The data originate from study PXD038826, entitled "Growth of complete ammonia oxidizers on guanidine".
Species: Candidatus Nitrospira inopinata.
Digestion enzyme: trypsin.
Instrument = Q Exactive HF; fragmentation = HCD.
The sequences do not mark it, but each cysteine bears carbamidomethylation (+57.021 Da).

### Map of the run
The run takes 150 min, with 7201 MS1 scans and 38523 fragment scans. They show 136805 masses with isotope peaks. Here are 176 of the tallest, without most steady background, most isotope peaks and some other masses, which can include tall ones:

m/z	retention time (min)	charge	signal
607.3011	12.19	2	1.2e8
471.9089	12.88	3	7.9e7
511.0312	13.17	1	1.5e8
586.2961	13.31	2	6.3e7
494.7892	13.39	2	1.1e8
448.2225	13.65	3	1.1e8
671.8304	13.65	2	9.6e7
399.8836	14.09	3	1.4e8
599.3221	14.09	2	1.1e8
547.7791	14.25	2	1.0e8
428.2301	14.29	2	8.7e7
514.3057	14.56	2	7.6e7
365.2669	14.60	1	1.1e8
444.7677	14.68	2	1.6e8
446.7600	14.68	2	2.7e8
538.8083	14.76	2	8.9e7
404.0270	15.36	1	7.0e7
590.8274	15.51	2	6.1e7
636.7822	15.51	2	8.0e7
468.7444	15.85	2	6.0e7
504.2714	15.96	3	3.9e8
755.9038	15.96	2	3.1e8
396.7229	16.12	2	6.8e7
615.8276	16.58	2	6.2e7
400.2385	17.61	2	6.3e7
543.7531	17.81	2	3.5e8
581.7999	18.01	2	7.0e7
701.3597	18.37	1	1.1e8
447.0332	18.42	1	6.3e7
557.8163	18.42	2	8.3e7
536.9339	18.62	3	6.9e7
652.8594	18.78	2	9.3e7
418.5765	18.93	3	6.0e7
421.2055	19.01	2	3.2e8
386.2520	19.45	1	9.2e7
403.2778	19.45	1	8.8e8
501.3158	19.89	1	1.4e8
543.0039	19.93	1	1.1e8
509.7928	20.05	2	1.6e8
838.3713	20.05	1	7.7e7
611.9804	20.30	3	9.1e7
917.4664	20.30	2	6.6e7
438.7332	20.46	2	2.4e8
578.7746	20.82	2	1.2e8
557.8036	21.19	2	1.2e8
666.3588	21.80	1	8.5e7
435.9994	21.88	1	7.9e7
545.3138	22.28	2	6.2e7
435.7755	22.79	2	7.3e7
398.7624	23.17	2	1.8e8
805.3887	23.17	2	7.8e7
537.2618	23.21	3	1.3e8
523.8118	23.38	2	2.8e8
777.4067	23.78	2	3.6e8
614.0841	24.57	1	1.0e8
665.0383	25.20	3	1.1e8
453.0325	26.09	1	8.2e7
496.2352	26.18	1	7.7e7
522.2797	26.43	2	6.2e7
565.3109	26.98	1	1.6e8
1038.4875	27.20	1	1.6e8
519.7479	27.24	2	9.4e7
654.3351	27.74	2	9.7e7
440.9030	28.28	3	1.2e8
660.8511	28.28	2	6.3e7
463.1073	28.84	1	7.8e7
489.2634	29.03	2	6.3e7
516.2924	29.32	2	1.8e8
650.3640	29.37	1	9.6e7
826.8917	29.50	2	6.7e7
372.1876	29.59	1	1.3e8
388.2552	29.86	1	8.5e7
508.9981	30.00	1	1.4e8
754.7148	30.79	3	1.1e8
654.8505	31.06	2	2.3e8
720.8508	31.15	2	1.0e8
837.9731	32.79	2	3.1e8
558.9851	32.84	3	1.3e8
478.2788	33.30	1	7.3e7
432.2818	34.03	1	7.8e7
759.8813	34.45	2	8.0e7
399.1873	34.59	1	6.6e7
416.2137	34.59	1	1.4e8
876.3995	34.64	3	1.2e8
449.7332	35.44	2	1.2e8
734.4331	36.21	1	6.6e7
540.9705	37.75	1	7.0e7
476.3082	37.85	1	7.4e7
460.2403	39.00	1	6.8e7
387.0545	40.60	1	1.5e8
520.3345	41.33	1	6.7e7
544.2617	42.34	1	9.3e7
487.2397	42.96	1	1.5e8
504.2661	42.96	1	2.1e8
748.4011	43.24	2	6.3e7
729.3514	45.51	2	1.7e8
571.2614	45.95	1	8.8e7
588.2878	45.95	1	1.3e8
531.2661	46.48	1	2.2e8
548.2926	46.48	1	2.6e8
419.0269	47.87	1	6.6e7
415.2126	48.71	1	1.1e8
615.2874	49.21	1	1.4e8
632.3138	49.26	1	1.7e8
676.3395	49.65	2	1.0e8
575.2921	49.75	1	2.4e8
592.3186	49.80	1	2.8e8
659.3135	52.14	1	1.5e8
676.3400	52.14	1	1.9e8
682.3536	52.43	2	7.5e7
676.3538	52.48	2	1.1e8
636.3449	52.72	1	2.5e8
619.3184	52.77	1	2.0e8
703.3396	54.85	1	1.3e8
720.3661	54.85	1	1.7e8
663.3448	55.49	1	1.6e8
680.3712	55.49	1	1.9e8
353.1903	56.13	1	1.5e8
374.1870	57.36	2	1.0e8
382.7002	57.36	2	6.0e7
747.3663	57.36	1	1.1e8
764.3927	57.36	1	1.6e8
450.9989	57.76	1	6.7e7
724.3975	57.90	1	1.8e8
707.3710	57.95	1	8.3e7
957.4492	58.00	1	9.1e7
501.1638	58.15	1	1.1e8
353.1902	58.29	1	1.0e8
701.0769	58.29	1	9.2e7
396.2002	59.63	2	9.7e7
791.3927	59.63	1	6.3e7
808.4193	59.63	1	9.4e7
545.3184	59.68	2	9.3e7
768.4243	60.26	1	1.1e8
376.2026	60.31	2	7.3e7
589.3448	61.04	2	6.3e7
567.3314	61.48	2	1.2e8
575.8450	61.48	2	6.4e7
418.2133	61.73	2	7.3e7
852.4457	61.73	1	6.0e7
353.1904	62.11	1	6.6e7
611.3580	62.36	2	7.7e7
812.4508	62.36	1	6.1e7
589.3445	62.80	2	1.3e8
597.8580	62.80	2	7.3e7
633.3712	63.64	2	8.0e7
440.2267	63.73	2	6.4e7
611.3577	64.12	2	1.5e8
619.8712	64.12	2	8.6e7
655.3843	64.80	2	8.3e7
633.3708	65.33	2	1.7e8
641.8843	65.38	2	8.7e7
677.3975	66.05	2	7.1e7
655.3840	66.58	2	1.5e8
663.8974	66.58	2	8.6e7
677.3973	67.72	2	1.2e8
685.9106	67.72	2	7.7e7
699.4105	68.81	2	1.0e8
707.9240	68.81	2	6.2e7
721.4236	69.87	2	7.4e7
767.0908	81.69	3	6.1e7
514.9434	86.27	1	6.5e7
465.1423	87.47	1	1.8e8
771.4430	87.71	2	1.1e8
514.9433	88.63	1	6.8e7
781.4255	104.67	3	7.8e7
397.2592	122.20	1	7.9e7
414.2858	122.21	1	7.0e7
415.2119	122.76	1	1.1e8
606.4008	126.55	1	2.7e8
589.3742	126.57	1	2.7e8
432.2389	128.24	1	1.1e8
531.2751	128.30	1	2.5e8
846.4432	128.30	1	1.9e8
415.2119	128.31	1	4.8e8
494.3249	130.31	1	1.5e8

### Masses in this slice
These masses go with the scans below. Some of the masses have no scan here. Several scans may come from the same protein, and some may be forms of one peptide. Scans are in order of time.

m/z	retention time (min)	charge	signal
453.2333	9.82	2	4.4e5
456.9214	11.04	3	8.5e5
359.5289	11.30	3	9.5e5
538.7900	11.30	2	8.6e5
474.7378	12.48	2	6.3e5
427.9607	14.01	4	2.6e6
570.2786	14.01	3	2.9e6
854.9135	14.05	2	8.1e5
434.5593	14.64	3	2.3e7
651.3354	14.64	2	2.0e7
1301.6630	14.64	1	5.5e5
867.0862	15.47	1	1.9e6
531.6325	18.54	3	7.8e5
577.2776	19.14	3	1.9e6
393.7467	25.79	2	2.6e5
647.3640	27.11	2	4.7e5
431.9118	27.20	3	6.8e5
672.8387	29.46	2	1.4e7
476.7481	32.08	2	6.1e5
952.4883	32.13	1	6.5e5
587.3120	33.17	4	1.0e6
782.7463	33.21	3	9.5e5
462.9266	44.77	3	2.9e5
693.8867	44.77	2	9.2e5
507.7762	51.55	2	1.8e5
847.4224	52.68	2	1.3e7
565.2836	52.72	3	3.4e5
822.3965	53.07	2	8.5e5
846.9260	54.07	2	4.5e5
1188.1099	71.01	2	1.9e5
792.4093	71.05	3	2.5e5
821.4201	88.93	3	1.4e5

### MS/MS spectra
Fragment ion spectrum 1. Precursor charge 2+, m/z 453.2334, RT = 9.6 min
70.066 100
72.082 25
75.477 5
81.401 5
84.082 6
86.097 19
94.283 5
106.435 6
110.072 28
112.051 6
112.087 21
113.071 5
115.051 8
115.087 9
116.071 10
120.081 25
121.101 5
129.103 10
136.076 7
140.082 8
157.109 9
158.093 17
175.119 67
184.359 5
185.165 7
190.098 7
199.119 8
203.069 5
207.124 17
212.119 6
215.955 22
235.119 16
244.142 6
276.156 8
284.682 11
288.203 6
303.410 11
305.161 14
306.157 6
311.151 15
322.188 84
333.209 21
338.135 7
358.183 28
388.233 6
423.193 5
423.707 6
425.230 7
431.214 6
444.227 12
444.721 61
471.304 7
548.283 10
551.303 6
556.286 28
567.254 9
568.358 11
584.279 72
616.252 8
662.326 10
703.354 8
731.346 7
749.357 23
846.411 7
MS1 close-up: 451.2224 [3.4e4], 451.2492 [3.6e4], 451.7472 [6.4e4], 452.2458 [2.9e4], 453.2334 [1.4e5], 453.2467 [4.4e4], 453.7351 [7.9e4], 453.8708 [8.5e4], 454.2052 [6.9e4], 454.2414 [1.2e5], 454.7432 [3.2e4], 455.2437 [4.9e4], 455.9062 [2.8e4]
Fragment assignments:
70.066: P immonium
112.087: R-NH3 immonium
120.081: F immonium
157.109: y_1-H2O+
158.093: y_1-NH3+
175.119: y_1+
244.142: b_2+
305.161: y_2-NH3+
322.188: y_2+
358.183: b_3+
444.227: parent-H2O++
444.721: parent-NH3++
548.283: y_4+
556.286: a_5+
567.254: b_5-NH3+
584.279: b_5+
662.326: y_5+
703.354: a_6+
731.346: b_6+
749.357: y_6+
Suggested sequence: RSNPEFR - 0.99

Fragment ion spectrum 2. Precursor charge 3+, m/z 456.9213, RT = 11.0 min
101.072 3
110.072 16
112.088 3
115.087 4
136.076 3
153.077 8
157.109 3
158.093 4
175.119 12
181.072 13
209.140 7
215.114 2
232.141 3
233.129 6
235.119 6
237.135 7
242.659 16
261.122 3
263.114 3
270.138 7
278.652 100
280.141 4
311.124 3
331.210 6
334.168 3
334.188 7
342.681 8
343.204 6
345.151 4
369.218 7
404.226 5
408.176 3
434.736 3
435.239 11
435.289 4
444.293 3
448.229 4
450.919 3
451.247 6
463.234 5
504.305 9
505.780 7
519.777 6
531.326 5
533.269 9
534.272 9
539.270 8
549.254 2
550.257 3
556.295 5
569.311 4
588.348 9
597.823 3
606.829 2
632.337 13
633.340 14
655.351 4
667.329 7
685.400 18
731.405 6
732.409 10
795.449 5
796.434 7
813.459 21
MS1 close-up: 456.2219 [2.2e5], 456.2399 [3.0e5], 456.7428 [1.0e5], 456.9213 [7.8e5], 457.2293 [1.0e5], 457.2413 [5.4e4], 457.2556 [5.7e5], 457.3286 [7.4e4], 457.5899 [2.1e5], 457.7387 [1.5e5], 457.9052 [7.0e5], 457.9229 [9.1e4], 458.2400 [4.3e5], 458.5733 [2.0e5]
Fragment assignments:
101.072: Q immonium
112.088: R-NH3 immonium
157.109: b_2++
158.093: y_1-NH3+
175.119: y_1+
215.114: y_2-NH3+
232.141: y_2+
270.138: b_4-NH3++
278.652: b_4++
331.210: y_3+
334.168: b_5-NH3++
342.681: b_5++
343.204: y_7++
444.293: y_4+
450.919: parent-H2O+++
451.247: parent-NH3+++
463.234: b_8++
519.777: b_9++
531.326: y_5+
539.270: b_4-NH3+
556.295: b_4+
569.311: b_10++
588.348: y_6+
597.823: b_11++
606.829: y_11++
667.329: b_5-NH3+
685.400: y_7+
795.449: y_8-H2O+
796.434: y_8-NH3+
813.459: y_8+
Suggested sequence: RRQDQPGSIVGR - 0.99

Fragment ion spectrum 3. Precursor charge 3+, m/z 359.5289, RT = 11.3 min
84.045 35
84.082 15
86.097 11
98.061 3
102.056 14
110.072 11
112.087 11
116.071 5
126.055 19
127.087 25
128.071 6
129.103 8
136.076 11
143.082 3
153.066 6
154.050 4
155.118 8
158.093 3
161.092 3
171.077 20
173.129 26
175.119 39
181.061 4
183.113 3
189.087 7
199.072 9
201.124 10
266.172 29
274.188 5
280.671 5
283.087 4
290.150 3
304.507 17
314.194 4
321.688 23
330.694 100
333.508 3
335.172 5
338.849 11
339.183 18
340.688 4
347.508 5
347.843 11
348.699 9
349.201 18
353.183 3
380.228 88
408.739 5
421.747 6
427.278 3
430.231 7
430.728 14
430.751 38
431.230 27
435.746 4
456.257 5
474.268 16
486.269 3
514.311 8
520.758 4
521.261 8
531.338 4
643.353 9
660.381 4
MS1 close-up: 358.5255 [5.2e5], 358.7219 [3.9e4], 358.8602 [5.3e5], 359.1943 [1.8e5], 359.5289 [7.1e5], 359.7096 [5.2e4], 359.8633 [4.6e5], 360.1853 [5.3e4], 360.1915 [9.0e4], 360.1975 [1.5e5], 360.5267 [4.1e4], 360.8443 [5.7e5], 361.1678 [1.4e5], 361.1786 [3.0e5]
Fragment assignments:
84.045: E-H2O immonium
86.097: L/I immonium
102.056: a_1+
112.087: R-NH3 immonium
158.093: y_1-NH3+
173.129: int(TV-CO)
175.119: y_1+
183.113: int(TV-H2O)
189.087: a_2+
199.072: b_2-H2O+
201.124: int(TV)
266.172: y_4++
314.194: y_2-NH3+
321.688: y_5-H2O++
330.694: y_5++
380.228: y_6++
421.747: y_7-H2O++
427.278: y_3-NH3+
430.751: y_7++
474.268: y_8++
486.269: int(ESIR)
514.311: y_4-NH3+
531.338: y_4+
643.353: y_5-NH3+
660.381: y_5+
Suggested sequence: ESTVESIRR - 0.99

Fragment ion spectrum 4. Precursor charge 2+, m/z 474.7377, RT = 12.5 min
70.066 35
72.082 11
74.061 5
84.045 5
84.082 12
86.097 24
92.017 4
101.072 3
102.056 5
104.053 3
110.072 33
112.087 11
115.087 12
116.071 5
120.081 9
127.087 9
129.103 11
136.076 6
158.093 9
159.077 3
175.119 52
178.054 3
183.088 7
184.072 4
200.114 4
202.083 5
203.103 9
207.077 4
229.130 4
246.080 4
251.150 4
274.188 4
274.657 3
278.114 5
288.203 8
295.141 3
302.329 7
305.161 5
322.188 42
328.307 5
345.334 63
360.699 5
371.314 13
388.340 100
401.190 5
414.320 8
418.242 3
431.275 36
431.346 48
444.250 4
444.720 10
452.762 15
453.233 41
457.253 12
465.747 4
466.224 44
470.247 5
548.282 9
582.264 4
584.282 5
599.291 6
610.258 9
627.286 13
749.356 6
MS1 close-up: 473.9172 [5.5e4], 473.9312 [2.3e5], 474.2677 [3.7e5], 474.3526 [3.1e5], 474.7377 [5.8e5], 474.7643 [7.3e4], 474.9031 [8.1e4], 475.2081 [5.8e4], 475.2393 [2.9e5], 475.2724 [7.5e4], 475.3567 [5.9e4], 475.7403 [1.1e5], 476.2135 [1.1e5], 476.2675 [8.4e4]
Against scan 1, the neutral mass is about 43.01 Da heavier. Shared peaks include scan 1's y_1+, y_2+, y_4+ and y_6+. Shifted by that mass: scan 1's b_3+ to 401.190, b_5+ to 627.286.
Fragment assignments:
70.066: P immonium
84.045: E-H2O immonium
102.056: E immonium
112.087: R-NH3 immonium
120.081: F immonium
158.093: y_1-NH3+
175.119: y_1+
200.114: b_1+
305.161: y_2-NH3+
322.188: y_2+
401.190: b_3+
466.224: parent-NH3++
548.282: y_4+
599.291: a_5+
610.258: b_5-NH3+
627.286: b_5+
749.356: y_6+
Suggested sequence: [Carbamyl]-RSNPEFR - 0.75

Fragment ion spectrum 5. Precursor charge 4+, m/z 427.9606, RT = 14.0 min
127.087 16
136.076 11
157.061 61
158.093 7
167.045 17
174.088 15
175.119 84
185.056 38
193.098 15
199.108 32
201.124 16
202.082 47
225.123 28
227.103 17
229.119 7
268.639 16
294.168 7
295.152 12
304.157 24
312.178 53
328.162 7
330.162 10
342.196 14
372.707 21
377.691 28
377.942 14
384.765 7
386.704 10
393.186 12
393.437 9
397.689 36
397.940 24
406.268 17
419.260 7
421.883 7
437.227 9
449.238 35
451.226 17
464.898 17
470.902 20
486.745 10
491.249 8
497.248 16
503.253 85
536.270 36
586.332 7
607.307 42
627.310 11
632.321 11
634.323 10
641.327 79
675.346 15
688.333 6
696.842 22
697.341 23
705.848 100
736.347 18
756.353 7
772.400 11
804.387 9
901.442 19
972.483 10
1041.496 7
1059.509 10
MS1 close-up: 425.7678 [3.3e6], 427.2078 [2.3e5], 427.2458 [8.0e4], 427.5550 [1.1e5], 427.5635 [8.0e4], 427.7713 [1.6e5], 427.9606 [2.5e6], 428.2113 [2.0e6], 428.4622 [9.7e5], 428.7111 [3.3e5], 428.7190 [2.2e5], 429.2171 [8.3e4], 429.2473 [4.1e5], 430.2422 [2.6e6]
Fragment assignments:
158.093: y_1-NH3+
174.088: a_2+
175.119: y_1+
185.056: b_2-NH3+
199.108: int(PE-CO)
202.082: b_2+
225.123: y_3++
227.103: int(PE)
268.639: y_4++
294.168: y_2-H2O+
295.152: y_2-NH3+
304.157: y_5++
312.178: y_2+
377.691: y_12++++
377.942: y_12++++ iso1
449.238: y_3+
470.902: y_11+++
503.253: y_12+++
536.270: y_4+
607.307: y_5+
632.321: y_10-H2O++
641.327: y_10++
696.842: y_11-H2O++
697.341: y_11-NH3++
705.848: y_11++
736.347: y_6+
772.400: int(PEFREL)
Suggested sequence: SNPEFRELEASHHR - 0.99

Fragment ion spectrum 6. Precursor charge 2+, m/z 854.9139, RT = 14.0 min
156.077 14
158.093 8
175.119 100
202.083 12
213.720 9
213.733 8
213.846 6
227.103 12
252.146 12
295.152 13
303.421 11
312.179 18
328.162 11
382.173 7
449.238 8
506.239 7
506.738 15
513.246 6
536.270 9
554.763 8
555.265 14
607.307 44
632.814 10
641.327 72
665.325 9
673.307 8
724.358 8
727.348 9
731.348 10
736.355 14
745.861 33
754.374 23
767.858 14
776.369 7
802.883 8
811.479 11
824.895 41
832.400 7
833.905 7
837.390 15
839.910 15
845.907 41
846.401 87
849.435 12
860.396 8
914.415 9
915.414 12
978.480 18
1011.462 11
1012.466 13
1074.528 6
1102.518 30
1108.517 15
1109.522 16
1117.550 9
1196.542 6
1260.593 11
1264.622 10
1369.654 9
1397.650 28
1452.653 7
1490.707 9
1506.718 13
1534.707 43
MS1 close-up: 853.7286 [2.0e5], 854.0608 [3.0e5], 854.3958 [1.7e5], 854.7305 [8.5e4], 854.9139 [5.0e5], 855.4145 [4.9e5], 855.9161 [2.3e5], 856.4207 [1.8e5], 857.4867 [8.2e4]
The same neutral mass as scan 5, at another charge and at about the same time. Recurring here: scan 5's b_2+, y_1+, y_2+, y_3+, y_4+, y_5+, y_6+ and y_10++.
Fragment assignments:
158.093: y_1-NH3+
175.119: y_1+
202.083: b_2+
227.103: int(PE)
295.152: y_2-NH3+
312.179: y_2+
449.238: y_3+
536.270: y_4+
607.307: y_5+
632.814: y_10-NH3++
641.327: y_10++
731.348: b_6+
736.355: y_6+
745.861: y_12-NH3++
754.374: y_12++
767.858: b_13++
802.883: y_13-NH3++
832.400: y_7-NH3+
845.907: parent-H2O++
846.401: parent-NH3++
849.435: y_7+
860.396: b_7+
978.480: y_8+
1074.528: a_9+
1102.518: b_9+
1117.550: y_9-NH3+
1260.593: b_11+
1264.622: y_10-NH3+
1369.654: a_12+
1397.650: b_12+
1490.707: y_12-NH3+
1506.718: a_13+
1534.707: b_13+
Suggested sequence: SNPEFRELEASHHR - 0.99

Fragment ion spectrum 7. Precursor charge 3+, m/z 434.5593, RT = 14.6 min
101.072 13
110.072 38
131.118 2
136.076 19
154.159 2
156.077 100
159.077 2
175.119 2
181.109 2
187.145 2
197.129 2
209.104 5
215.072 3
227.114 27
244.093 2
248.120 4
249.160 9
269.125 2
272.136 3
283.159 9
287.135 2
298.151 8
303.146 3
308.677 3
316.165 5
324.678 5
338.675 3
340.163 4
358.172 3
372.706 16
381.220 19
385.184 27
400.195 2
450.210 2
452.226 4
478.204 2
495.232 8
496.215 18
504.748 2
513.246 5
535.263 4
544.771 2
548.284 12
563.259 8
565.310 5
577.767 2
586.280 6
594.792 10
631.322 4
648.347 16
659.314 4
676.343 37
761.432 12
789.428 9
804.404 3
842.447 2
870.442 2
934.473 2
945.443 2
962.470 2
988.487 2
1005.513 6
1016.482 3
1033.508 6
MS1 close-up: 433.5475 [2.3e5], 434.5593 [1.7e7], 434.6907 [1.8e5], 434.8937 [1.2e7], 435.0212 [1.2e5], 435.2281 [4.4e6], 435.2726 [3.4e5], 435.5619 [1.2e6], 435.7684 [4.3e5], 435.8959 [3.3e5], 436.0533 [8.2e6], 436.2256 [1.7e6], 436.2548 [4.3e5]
Fragment assignments:
101.072: Q immonium
110.072: H immonium
136.076: Y immonium
156.077: y_1+
159.077: int(SA)
209.104: y_2-H2O+
227.114: y_2+
244.093: int(DQ)
248.120: y_5-H2O++
249.160: a_2+
269.125: int(QSA-H2O)
272.136: int(RD)
287.135: int(QSA)
298.151: y_3+
338.675: b_5++
358.172: int(QSAA)
385.184: y_4+
400.195: int(RDQ)
495.232: y_5-H2O+
496.215: y_5-NH3+
504.748: y_9-NH3++
513.246: y_5+
548.284: b_4+
563.259: int(YRDQ)
586.280: y_10-NH3++
594.792: y_10++
648.347: a_5+
659.314: b_5-NH3+
676.343: b_5+
761.432: a_6+
789.428: b_6+
Suggested sequence: LYRDQLQSAAH - 0.99

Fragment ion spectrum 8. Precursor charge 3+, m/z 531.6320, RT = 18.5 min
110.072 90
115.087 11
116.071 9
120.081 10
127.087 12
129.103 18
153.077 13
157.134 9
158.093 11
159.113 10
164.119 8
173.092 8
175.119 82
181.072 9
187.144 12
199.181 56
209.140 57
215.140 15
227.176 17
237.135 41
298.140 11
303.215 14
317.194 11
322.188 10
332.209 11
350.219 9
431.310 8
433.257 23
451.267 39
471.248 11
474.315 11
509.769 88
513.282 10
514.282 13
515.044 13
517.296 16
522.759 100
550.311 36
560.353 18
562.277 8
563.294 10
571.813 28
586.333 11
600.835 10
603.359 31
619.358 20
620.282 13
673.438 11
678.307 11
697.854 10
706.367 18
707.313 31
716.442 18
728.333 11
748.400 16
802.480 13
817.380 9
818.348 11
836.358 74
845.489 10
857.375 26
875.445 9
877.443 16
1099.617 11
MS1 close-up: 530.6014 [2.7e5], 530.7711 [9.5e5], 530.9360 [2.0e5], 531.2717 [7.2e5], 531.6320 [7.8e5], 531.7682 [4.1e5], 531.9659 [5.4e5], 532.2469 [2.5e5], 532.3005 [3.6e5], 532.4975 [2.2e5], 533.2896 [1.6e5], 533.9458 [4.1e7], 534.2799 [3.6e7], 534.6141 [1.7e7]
Fragment assignments:
110.072: H immonium
158.093: y_1-NH3+
175.119: y_1+
187.144: int(LT-CO)
209.140: a_2+
215.140: int(LT)
237.135: b_2+
298.140: int(PAE)
303.215: y_2+
332.209: b_3-H2O+
350.219: b_3+
433.257: b_4-H2O+
451.267: b_4+
474.315: y_3+
514.282: y_8-H2O++
571.813: y_9++
586.333: y_4-NH3+
603.359: y_4+
619.358: b_6+
716.442: y_5+
748.400: b_7+
845.489: y_6+
877.443: b_8+
Suggested sequence: HVLTPAEEIEK[Carbamyl]KR - 0.85

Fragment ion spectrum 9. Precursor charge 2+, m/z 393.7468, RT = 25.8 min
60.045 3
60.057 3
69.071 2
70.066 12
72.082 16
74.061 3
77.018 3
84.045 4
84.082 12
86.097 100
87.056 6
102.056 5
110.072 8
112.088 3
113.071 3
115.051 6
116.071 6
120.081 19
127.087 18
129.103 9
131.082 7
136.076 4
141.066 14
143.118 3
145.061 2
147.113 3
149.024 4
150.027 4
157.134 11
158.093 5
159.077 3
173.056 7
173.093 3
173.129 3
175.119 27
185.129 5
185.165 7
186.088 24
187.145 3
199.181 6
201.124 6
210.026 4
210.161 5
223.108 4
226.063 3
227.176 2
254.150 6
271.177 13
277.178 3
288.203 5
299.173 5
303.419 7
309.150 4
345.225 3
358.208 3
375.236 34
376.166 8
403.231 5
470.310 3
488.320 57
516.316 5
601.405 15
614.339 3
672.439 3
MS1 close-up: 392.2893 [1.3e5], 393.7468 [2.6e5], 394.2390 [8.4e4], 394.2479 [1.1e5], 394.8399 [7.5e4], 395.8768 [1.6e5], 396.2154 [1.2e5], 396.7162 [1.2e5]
Fragment assignments:
60.045: S immonium
86.097: L/I immonium
87.056: a_2+
112.088: R-NH3 immonium
115.051: b_2+
157.134: int(AL-CO)
158.093: a_3+
173.129: int(LS-CO)
175.119: y_1+
185.129: int(AL)
186.088: b_3+
199.181: int(LL-CO)
201.124: int(LS)
227.176: int(LL)
271.177: y_2-NH3+
288.203: y_2+
299.173: b_4+
358.208: y_3-NH3+
375.236: y_3+
470.310: y_4-H2O+
488.320: y_4+
601.405: y_5+
672.439: y_6+
Suggested sequence: GGALLSIR - 0.99

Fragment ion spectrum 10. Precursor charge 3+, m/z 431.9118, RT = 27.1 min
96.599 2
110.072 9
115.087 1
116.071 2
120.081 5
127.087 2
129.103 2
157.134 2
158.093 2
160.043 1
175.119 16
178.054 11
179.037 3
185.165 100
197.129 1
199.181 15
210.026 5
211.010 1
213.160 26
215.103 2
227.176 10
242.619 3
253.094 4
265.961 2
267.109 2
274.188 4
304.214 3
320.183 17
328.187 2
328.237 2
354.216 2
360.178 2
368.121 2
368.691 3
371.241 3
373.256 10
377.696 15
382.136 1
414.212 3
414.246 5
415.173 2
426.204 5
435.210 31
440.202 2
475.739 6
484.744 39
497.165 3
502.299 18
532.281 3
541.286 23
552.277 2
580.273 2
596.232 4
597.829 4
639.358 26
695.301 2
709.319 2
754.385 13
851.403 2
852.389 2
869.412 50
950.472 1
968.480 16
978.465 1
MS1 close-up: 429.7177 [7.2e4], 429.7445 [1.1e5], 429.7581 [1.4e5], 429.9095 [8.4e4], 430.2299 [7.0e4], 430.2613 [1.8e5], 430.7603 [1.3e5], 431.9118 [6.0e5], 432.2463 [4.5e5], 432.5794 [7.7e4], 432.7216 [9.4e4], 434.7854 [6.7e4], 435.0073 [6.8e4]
Fragment assignments:
110.072: H immonium
158.093: y_1-NH3+
175.119: y_1+
185.165: a_2+
199.181: int(LL-CO)
213.160: b_2+
215.103: int(VD)
227.176: int(LL)
253.094: int(DH)
267.109: int(HE)
274.188: y_2+
320.183: y_5++
328.187: int(LVD)
368.121: int(DDH)
368.691: y_6-H2O++
373.256: y_3+
377.696: y_6++
382.136: int(DHE)
426.204: y_7-H2O++
435.210: y_7++
475.739: y_8-H2O++
484.744: y_8++
497.165: int(DDHE)
502.299: y_4+
532.281: y_9-H2O++
541.286: y_9++
597.829: y_10++
639.358: y_5+
754.385: y_6+
851.403: y_7-H2O+
852.389: y_7-NH3+
869.412: y_7+
950.472: y_8-H2O+
968.480: y_8+
Suggested sequence: VLLVDDHEVVR - 0.99

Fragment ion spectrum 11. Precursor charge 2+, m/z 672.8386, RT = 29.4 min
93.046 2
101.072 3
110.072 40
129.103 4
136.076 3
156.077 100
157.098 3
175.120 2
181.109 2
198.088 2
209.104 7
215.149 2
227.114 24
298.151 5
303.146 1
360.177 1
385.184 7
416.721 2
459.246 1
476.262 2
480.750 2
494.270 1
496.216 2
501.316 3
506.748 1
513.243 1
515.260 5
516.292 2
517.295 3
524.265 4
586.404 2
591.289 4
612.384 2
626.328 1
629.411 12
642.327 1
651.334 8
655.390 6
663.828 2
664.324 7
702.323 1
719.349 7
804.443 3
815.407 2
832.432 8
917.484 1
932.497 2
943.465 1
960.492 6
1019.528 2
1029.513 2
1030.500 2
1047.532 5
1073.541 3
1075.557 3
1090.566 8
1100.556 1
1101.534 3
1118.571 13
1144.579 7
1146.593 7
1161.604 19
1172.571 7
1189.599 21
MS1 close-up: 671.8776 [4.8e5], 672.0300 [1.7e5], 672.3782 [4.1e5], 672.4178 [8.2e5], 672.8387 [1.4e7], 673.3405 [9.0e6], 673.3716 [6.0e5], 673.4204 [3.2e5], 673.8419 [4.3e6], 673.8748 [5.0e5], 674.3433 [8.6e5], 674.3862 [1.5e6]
Compared with scan 7, the neutral mass is about 43.01 Da heavier. Shared peaks include scan 7's y_1+, y_2+, y_3+, y_4+ and y_5+. Shifted by that mass, divided by the ion's charge: scan 7's b_4+ to 591.289, b_5+ to 719.349, b_5++ to 360.177, b_6+ to 832.432.
Fragment assignments:
101.072: Q immonium
110.072: H immonium
129.103: a_1+
136.076: Y immonium
156.077: y_1+
157.098: b_1+
209.104: y_2-H2O+
227.114: y_2+
298.151: y_3+
360.177: b_5++
385.184: y_4+
416.721: b_6++
476.262: b_3+
480.750: b_7++
496.216: y_5-NH3+
513.243: y_5+
515.260: b_8-H2O++
524.265: b_8++
591.289: b_4+
626.328: y_6+
663.828: parent-H2O++
664.324: parent-NH3++
702.323: b_5-NH3+
719.349: b_5+
804.443: a_6+
815.407: b_6-NH3+
832.432: b_6+
932.497: a_7+
943.465: b_7-NH3+
960.492: b_7+
1019.528: a_8+
1029.513: b_8-H2O+
1030.500: b_8-NH3+
1047.532: b_8+
1090.566: a_9+
1100.556: b_9-H2O+
1101.534: b_9-NH3+
1118.571: b_9+
1161.604: a_10+
1172.571: b_10-NH3+
1189.599: b_10+
Suggested sequence: [Carbamyl]-LYRDQLQSAAH - 0.90

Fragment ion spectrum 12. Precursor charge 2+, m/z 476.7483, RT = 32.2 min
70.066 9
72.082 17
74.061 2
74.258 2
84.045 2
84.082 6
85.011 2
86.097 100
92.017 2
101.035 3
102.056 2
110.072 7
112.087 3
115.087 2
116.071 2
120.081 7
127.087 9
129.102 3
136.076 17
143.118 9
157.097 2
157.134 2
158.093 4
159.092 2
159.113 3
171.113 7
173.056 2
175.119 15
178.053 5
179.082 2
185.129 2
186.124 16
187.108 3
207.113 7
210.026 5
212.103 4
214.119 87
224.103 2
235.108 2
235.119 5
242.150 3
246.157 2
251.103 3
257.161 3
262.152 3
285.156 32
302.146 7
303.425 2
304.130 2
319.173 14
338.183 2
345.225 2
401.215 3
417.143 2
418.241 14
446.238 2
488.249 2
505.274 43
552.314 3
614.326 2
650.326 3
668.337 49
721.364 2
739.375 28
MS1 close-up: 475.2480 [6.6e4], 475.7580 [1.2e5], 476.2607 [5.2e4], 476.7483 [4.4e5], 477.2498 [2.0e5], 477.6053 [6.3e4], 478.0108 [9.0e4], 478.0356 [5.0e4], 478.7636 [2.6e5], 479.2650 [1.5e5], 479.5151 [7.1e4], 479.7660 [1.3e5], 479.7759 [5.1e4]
Fragment assignments:
72.082: V immonium
86.097: L/I immonium
101.035: b_1+
112.087: R-NH3 immonium
129.102: int(VG-CO)
136.076: Y immonium
157.097: int(VG)
157.134: int(LA-CO)
158.093: y_1-NH3+
159.113: int(SV-CO)
175.119: y_1+
185.129: int(LA)
186.124: a_2+
187.108: int(SV)
207.113: int(AY-CO)
214.119: b_2+
235.108: int(AY)
251.103: int(YS)
257.161: a_3+
262.152: y_2+
285.156: b_3+
302.146: y_3-NH3+
319.173: y_3+
401.215: y_4-NH3+
418.241: y_4+
488.249: y_5-NH3+
505.274: y_5+
650.326: y_6-H2O+
668.337: y_6+
721.364: y_7-H2O+
739.375: y_7+
Suggested sequence: [Carbamyl]-GLAYSVGSR - 0.85

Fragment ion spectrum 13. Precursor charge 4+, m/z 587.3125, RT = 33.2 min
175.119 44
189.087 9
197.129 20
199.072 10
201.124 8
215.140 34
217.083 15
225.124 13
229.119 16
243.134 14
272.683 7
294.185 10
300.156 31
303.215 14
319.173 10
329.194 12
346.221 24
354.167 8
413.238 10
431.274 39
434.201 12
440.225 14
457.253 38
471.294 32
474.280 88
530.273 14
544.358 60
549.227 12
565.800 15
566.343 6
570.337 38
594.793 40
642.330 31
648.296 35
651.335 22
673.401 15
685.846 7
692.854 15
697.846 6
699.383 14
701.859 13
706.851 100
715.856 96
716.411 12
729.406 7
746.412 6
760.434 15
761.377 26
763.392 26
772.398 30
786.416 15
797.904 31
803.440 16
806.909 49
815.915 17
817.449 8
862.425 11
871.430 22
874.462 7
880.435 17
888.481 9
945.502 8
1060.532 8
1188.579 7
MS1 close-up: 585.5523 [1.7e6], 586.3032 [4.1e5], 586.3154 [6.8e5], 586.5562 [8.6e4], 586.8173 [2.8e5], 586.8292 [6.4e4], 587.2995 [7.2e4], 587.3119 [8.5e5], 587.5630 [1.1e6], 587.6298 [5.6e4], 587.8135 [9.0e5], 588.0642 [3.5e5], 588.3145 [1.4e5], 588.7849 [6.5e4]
Fragment assignments:
175.119: y_1+
189.087: int(SE-CO)
199.072: int(SE-H2O)
201.124: int(LS)
215.140: a_2+
217.083: int(SE)
225.124: b_2-H2O+
229.119: int(LD)
243.134: b_2+
294.185: y_4++
329.194: y_2-NH3+
346.221: y_2+
354.167: b_3-H2O+
457.253: y_3-NH3+
474.280: y_3+
570.337: y_4-NH3+
594.793: b_10++
642.330: b_11-H2O++
651.335: b_11++
699.383: y_5-NH3+
706.851: b_12-H2O++
715.856: b_12++
716.411: y_5+
763.392: b_13-H2O++
772.398: b_13++
786.416: y_6-NH3+
803.440: y_6+
806.909: b_14-H2O++
815.915: b_14++
871.430: b_15-H2O++
880.435: b_15++
1188.579: b_10+
Suggested sequence: ELEASHHRLDLELSELQK[Carbamyl]R - 0.90

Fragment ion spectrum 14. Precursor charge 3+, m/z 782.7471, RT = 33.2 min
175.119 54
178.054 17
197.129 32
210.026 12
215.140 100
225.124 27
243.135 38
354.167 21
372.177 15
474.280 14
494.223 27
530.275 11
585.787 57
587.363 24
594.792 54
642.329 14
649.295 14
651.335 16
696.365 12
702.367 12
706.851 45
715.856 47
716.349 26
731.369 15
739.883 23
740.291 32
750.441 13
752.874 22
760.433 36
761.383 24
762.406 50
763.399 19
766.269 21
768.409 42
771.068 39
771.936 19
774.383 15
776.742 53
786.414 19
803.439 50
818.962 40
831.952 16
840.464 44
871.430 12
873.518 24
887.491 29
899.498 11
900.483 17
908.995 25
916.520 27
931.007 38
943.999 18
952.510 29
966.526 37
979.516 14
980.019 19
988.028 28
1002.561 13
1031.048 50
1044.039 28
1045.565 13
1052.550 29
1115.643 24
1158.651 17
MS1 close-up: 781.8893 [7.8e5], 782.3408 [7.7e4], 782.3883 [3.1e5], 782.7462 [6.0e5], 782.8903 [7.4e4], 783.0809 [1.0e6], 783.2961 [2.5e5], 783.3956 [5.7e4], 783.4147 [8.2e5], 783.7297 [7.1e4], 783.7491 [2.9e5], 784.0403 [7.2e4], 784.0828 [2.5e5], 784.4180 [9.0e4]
The same neutral mass as scan 13, at another charge and at about the same time. Shared peaks include scan 13's b_2+, b_10++, b_11++, b_12++, y_1+, y_3+ and y_6+.
Fragment assignments:
175.119: y_1+
215.140: a_2+
225.124: b_2-H2O+
243.135: b_2+
354.167: b_3-H2O+
372.177: b_3+
474.280: y_3+
585.787: b_10-H2O++
587.363: y_4+
594.792: b_10++
642.329: b_11-H2O++
649.295: b_6-H2O+
651.335: b_11++
706.851: b_12-H2O++
715.856: b_12++
763.399: b_13-H2O++
771.936: y_12++
776.742: parent-H2O+++
786.414: y_6-NH3+
803.439: y_6+
831.952: y_13-NH3++
840.464: y_13++
871.430: b_15-H2O++
899.498: y_7-NH3+
900.483: y_14-NH3++
908.995: y_14++
916.520: y_7+
943.999: y_15-NH3++
952.510: y_15++
979.516: y_16-NH3++
980.019: y_16-NH3++ iso1
988.028: y_16++
1044.039: y_17-NH3++
1045.565: y_8+
1052.550: y_17++
1158.651: y_9+
Suggested sequence: ELEASHHRLDLELSELQK[Carbamyl]R - 0.90

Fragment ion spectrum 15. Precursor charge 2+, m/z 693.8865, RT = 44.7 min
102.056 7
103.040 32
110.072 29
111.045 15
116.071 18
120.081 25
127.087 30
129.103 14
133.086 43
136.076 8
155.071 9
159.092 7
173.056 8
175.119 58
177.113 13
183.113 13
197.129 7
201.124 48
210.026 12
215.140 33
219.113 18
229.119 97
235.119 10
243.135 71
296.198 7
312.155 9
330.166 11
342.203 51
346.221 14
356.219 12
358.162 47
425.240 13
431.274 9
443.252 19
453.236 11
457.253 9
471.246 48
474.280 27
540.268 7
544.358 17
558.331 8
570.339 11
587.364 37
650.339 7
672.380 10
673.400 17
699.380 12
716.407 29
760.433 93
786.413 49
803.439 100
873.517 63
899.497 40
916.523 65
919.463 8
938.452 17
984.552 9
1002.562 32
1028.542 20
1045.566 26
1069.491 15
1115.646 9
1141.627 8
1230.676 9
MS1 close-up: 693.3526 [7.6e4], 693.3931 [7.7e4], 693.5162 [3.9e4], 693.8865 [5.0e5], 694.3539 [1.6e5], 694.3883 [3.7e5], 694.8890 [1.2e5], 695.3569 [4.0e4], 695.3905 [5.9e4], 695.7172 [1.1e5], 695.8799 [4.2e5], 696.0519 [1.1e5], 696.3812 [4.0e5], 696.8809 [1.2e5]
Against scan 14, the neutral mass is about 959.46 Da lighter. The peaks in common include that scan's y_1+, y_3+, y_4+, y_6+, y_7+ and y_8+.
Fragment assignments:
102.056: E immonium
175.119: y_1+
201.124: a_2+
215.140: int(LE-CO)
229.119: b_2+
243.135: int(LE)
312.155: int(ELS-H2O)
330.166: int(ELS)
342.203: b_3+
346.221: y_2+
356.219: int(LEL)
358.162: int(DLE)
443.252: a_4+
453.236: b_4-H2O+
457.253: y_3-NH3+
471.246: b_4+
474.280: y_3+
570.339: y_4-NH3+
587.364: y_4+
699.380: y_5-NH3+
716.407: y_5+
786.413: y_6-NH3+
803.439: y_6+
899.497: y_7-NH3+
916.523: y_7+
1028.542: y_8-NH3+
1045.566: y_8+
1141.627: y_9-NH3+
Suggested sequence: LDLELSELQK[Carbamyl]R - 0.90

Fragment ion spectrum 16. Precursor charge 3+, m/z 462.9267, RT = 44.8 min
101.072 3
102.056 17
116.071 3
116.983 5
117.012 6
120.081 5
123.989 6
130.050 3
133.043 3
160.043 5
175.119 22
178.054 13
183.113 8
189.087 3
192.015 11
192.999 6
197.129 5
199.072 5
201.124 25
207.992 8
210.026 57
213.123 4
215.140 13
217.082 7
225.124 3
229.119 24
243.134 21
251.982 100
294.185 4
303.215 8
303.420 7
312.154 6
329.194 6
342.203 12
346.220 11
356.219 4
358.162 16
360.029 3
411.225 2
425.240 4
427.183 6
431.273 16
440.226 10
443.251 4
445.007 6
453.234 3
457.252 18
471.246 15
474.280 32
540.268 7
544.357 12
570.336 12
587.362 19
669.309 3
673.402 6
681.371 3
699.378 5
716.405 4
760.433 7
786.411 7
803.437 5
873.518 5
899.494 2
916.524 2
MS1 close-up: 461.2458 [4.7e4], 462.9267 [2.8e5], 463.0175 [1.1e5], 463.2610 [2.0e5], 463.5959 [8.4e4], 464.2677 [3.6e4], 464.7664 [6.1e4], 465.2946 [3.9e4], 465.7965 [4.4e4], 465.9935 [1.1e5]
The same neutral mass as scan 15, in a different charge state and at about the same time. The peaks in common include that scan's b_4+, y_1+, y_2+, y_3+, y_4+, y_5+, y_6+ and y_7+.
Fragment assignments:
101.072: Q immonium
102.056: E immonium
175.119: y_1+
201.124: a_2+
229.119: b_2+
294.185: y_4++
329.194: y_2-NH3+
342.203: b_3+
346.220: y_2+
356.219: int(LEL)
358.162: int(DLE)
443.251: a_4+
453.234: b_4-H2O+
457.252: parent-NH3+++
471.246: b_4+
474.280: y_3+
570.336: y_4-NH3+
587.362: y_4+
699.378: y_5-NH3+
716.405: y_5+
786.411: y_6-NH3+
803.437: y_6+
899.494: y_7-NH3+
916.524: y_7+
Suggested sequence: LDLELSELQK[Carbamyl]R - 0.90

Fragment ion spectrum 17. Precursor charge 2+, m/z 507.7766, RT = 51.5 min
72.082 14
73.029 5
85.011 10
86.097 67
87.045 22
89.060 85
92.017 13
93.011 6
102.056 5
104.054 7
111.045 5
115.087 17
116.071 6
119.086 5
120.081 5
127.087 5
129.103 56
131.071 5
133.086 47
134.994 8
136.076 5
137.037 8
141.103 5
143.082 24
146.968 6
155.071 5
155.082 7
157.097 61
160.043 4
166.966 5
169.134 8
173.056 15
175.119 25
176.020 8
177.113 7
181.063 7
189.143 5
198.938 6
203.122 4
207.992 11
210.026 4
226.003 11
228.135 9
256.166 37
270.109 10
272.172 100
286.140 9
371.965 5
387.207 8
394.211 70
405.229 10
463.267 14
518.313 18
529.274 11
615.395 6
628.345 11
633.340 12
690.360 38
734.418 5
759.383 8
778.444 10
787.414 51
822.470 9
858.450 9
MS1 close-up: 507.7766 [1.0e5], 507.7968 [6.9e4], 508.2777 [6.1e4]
Fragment assignments:
72.082: V immonium
86.097: L/I immonium
104.054: M immonium
115.087: a_1+
143.082: b_1+
175.119: y_1+
256.166: b_2+
272.172: y_2+
387.207: b_3+
529.274: y_5+
628.345: b_6+
759.383: y_7+
Suggested sequence: [Carbamyl]-VLMVAADPR - 0.85

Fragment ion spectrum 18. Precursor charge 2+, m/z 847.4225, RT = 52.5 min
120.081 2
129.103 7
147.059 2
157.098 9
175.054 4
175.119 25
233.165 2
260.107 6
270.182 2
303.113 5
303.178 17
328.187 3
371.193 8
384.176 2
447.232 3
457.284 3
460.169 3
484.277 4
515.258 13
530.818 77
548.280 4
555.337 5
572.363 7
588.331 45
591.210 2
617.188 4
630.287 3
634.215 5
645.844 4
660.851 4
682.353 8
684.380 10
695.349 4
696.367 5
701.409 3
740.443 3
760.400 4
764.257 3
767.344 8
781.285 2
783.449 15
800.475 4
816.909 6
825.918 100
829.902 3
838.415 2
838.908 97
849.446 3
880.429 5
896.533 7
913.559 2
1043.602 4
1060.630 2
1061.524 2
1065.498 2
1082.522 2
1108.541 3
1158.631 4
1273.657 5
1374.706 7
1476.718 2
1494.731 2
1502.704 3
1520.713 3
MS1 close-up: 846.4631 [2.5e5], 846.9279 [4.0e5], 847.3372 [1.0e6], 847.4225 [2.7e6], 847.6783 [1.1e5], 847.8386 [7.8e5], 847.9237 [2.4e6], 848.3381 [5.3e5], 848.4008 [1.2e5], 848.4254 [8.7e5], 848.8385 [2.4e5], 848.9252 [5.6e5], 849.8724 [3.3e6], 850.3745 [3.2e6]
Fragment assignments:
120.081: F immonium
147.059: a_1+
175.054: b_1+
175.119: y_1+
303.113: b_2+
371.193: int(EQL)
457.284: y_7++
460.169: int(QTDD)
530.818: y_8++
555.337: y_4-NH3+
572.363: y_4+
588.331: y_9++
617.188: b_5-NH3+
634.215: b_5+
645.844: y_10++
684.380: y_5-NH3+
696.367: y_11++
701.409: y_5+
760.400: y_12++
764.257: b_6-NH3+
781.285: b_6+
783.449: y_6-NH3+
800.475: y_6+
838.415: parent-H2O++
838.908: parent-NH3++
896.533: y_7-NH3+
913.559: y_7+
1043.602: y_8-NH3+
1060.630: y_8+
1158.631: y_9-NH3+
1273.657: y_10-NH3+
1374.706: y_11-NH3+
1502.704: b_12-NH3+
Suggested sequence: [Carbamyl]-MQTDDFIVEQLRR - 0.85

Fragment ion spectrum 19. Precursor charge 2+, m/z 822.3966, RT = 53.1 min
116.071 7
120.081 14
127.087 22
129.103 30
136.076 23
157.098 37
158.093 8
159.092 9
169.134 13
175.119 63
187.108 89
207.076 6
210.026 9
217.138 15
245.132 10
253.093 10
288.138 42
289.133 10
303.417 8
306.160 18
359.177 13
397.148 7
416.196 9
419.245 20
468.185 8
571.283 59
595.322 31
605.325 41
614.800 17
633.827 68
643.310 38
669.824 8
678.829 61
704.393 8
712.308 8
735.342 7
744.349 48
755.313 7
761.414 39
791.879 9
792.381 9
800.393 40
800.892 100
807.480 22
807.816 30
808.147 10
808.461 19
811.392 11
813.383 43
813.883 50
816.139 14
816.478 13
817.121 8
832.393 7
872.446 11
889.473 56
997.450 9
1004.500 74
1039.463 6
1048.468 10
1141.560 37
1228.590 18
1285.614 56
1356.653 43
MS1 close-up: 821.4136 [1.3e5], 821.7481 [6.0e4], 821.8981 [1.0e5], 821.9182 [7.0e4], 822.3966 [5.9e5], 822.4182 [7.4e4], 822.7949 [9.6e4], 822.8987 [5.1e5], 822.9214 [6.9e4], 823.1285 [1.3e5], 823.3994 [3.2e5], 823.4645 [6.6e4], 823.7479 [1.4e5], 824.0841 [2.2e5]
Fragment assignments:
129.103: a_1+
157.098: b_1+
158.093: y_1-NH3+
159.092: W immonium
175.119: y_1+
217.138: int(LM-CO)
245.132: int(LM)
253.093: int(HD)
288.138: b_2+
289.133: y_2-NH3+
306.160: y_2+
359.177: b_3+
397.148: int(GSHD)
416.196: b_4+
419.245: y_3+
468.185: int(SHDQ)
571.283: y_9++
605.325: y_4+
614.800: y_10++
643.310: y_11++
669.824: b_12++
678.829: y_12++
704.393: y_5+
735.342: b_13++
744.349: y_13++
755.313: b_7+
761.414: y_6+
813.383: parent-H2O++
813.883: parent-NH3++
872.446: y_7-NH3+
889.473: y_7+
1004.500: y_8+
1039.463: b_10+
1141.560: y_9+
1228.590: y_10+
1285.614: y_11+
1356.653: y_12+
Suggested sequence: [Carbamyl]-LMAGSHDQGVWLMR - 0.90

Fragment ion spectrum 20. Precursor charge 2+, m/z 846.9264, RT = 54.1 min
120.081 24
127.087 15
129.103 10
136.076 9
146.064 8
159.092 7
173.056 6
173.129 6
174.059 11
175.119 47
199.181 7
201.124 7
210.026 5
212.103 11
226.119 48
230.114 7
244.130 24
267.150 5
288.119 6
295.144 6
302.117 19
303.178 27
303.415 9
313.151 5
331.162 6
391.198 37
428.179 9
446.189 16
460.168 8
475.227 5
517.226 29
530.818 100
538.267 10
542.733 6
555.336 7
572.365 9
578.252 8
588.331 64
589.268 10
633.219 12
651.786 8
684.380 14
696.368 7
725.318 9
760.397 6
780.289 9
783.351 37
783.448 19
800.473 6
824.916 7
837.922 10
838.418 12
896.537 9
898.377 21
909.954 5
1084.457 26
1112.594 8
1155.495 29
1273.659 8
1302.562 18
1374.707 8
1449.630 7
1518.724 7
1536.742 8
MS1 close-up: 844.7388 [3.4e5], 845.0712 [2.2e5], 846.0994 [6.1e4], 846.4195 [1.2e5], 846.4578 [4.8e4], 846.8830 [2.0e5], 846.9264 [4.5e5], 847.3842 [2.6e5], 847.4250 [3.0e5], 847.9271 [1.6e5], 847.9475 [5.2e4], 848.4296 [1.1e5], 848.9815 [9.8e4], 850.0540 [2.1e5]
Relative to scan 18, the neutral mass is about 0.99 Da lighter. The peaks in common include scan 18's y_1+, y_4+, y_6+, y_8++, y_9++, y_11++ and y_12++. Moved by the same mass: scan 18's b_1+ to 174.059, b_2+ to 302.117, b_5+ to 633.219, b_6+ to 780.289.
Fragment assignments:
120.081: F immonium
146.064: a_1+
174.059: b_1+
175.119: y_1+
212.103: int(QT-H2O)
230.114: int(QT)
302.117: b_2+
460.168: int(QTDD)
530.818: y_8++
555.336: y_4-NH3+
572.365: y_4+
588.331: y_9++
633.219: b_5+
684.380: y_5-NH3+
696.368: y_11++
760.397: y_12++
780.289: b_6+
783.448: y_6-NH3+
800.473: y_6+
837.922: parent-H2O++
838.418: parent-NH3++
896.537: y_7-NH3+
1273.659: y_10-NH3+
1374.707: y_11-NH3+
1518.724: b_12+
Suggested sequence: [Acetyl]-MQTDDFIVEQLRR - 0.99

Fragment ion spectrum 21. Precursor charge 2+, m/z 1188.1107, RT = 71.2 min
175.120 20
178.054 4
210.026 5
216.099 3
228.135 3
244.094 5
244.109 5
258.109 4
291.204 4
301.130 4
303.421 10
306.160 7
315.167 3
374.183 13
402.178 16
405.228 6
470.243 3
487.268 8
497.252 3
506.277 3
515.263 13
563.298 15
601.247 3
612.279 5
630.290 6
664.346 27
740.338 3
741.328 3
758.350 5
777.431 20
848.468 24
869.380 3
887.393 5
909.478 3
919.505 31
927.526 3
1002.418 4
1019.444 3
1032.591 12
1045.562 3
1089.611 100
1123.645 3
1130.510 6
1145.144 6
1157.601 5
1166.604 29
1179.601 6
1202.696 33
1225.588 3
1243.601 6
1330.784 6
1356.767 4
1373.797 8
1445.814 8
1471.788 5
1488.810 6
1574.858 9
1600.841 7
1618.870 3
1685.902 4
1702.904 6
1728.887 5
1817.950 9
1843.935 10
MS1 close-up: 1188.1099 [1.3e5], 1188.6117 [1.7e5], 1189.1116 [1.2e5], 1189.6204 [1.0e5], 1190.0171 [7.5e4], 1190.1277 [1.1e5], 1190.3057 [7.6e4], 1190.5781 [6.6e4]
Fragment assignments:
175.120: y_1+
216.099: b_3+
244.094: int(DQ)
244.109: int(GW)
258.109: int(QE)
301.130: int(GGW)
306.160: y_2+
374.183: a_4+
402.178: b_4+
405.228: y_3+
487.268: a_5+
497.252: b_5-H2O+
506.277: y_4+
515.263: b_5+
563.298: y_5+
612.279: b_6-H2O+
630.290: b_6+
664.346: y_6+
740.338: b_7-H2O+
741.328: b_7-NH3+
758.350: b_7+
777.431: y_7+
848.468: y_8+
869.380: b_8-H2O+
887.393: b_8+
919.505: y_9+
1002.418: b_9+
1032.591: y_10+
1089.611: y_11+
1179.601: parent-NH3++
1202.696: y_12+
1356.767: y_13-NH3+
1373.797: y_13+
1471.788: y_14-NH3+
1600.841: y_15-NH3+
1728.887: y_16-NH3+
1843.935: y_17-NH3+
Suggested sequence: TGGWLDQEDK[Carbamyl]IGLAALTGTVMR - 0.90

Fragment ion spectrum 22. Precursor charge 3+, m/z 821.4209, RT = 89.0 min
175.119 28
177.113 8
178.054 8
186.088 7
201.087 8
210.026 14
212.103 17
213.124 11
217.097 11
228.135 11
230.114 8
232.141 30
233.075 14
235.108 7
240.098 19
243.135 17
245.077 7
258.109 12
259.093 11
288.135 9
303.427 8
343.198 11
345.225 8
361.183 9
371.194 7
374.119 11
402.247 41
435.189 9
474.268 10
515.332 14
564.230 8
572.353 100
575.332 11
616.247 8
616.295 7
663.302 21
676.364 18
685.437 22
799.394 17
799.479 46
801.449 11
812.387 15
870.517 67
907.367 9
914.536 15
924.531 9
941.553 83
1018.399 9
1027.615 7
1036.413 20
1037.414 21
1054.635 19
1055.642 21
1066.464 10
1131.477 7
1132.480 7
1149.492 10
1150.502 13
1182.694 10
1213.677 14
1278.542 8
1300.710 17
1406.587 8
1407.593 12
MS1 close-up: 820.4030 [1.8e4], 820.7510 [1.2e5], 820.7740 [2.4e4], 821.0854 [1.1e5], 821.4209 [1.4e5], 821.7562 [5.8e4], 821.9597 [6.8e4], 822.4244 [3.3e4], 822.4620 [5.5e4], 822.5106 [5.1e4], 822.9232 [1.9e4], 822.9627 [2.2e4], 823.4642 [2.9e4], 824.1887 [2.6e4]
Fragment assignments:
175.119: y_1+
186.088: int(AN)
201.087: int(AE)
217.097: b_2-H2O+
228.135: int(NI)
230.114: int(EQ-CO)
232.141: y_2+
235.108: b_2+
240.098: int(EQ-H2O)
243.135: int(EL)
245.077: int(DE)
258.109: int(EQ)
259.093: int(EE)
288.135: b_3-H2O+
345.225: y_3+
371.194: int(LEQ)
374.119: int(DEE)
402.247: y_4+
435.189: b_4+
515.332: y_5+
564.230: b_5+
572.353: y_6+
663.302: b_6+
685.437: y_7+
799.479: y_8+
870.517: y_9+
907.367: b_8+
924.531: y_10-NH3+
941.553: y_10+
1018.399: b_9-H2O+
1036.413: b_9+
1037.414: b_9+ iso1
1054.635: y_11+
1055.642: y_11+ iso1
1131.477: b_10-H2O+
1132.480: b_10-H2O+ iso1
1149.492: b_10+
1150.502: b_10+ iso1
1182.694: y_12+
1278.542: b_11+
1406.587: b_12+
1407.593: b_12+ iso1
Suggested sequence: FSAEEVDEELEQLAANIGIGIGR isolated at M+2 - 0.99

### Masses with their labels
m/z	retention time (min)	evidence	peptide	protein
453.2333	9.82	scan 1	RSNPEFR	DUF465 domain-containing protein (A0A0S4KX20)
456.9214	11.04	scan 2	RRQDQPGSIVGR	Putative Peptidase M16 (A0A0S4KTF4)
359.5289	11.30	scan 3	ESTVESIRR	Putative Peptidase M16 (A0A0S4KTF4)
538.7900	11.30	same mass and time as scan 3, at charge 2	ESTVESIRR	Putative Peptidase M16 (A0A0S4KTF4)
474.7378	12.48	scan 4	[Carbamyl]-RSNPEFR (uncertain)	DUF465 domain-containing protein (A0A0S4KX20), if the peptide is right
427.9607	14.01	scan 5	SNPEFRELEASHHR	DUF465 domain-containing protein (A0A0S4KX20)
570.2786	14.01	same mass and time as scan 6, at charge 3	SNPEFRELEASHHR	DUF465 domain-containing protein (A0A0S4KX20)
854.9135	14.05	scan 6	SNPEFRELEASHHR	DUF465 domain-containing protein (A0A0S4KX20)
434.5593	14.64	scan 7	LYRDQLQSAAH	DUF465 domain-containing protein (A0A0S4KX20)
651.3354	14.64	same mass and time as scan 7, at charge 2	LYRDQLQSAAH	DUF465 domain-containing protein (A0A0S4KX20)
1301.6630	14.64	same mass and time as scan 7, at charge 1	LYRDQLQSAAH	DUF465 domain-containing protein (A0A0S4KX20)
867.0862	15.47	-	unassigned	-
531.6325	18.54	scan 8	HVLTPAEEIEK[Carbamyl]KR	DUF465 domain-containing protein (A0A0S4KX20)
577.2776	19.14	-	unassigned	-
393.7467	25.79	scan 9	GGALLSIR	ffh
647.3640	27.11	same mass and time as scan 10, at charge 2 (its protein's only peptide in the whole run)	VLLVDDHEVVR	devR (rests on one peptide)
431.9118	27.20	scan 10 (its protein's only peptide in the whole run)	VLLVDDHEVVR	devR (rests on one peptide)
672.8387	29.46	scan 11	[Carbamyl]-LYRDQLQSAAH	DUF465 domain-containing protein (A0A0S4KX20)
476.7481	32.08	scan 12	[Carbamyl]-GLAYSVGSR	Putative Peptidase M16 (A0A0S4KTF4)
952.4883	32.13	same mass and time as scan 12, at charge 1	[Carbamyl]-GLAYSVGSR	Putative Peptidase M16 (A0A0S4KTF4)
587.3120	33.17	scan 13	ELEASHHRLDLELSELQK[Carbamyl]R	DUF465 domain-containing protein (A0A0S4KX20)
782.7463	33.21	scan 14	ELEASHHRLDLELSELQK[Carbamyl]R	DUF465 domain-containing protein (A0A0S4KX20)
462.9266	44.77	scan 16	LDLELSELQK[Carbamyl]R	DUF465 domain-containing protein (A0A0S4KX20)
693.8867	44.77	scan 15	LDLELSELQK[Carbamyl]R	DUF465 domain-containing protein (A0A0S4KX20)
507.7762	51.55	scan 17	[Carbamyl]-VLMVAADPR	ffh
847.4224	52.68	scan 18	[Carbamyl]-MQTDDFIVEQLRR	DUF465 domain-containing protein (A0A0S4KX20)
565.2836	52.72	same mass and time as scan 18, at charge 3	[Carbamyl]-MQTDDFIVEQLRR	DUF465 domain-containing protein (A0A0S4KX20)
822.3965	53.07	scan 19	[Carbamyl]-LMAGSHDQGVWLMR	Putative Peptidase M16 (A0A0S4KTF4)
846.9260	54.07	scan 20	[Acetyl]-MQTDDFIVEQLRR	DUF465 domain-containing protein (A0A0S4KX20)
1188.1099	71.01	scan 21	TGGWLDQEDK[Carbamyl]IGLAALTGTVMR	Putative Peptidase M16 (A0A0S4KTF4)
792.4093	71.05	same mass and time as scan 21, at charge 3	TGGWLDQEDK[Carbamyl]IGLAALTGTVMR	Putative Peptidase M16 (A0A0S4KTF4)
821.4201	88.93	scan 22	FSAEEVDEELEQLAANIGIGIGR isolated at M+2	Putative Peptidase M16 (A0A0S4KTF4)

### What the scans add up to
- Scans 1, 5, 6, 7, 8, 11, 13, 14, 15, 16, 18 and 20: 7 peptides of DUF465 domain-containing protein (NITINOP_2798, A0A0S4KX20, Candidatus Nitrospira). These scans cover residues 1-51 and 69-79 of its 79 residues. Scan 4 may belong here too.
- Scans 2, 3, 12, 19, 21 and 22: 6 peptides of Putative Peptidase M16 (NITINOP_1497, A0A0S4KTF4, Candidatus Nitrospira). These scans cover residues 92-113, 120-142, 190-201, 217-225 and 345-367 of its 495 residues.
- Scans 9 and 17: 2 peptides of Signal recognition particle protein (ffh, A0A0S4KVT3, Candidatus Nitrospira). These scans cover residues 168-176 and 300-307 of its 489 residues.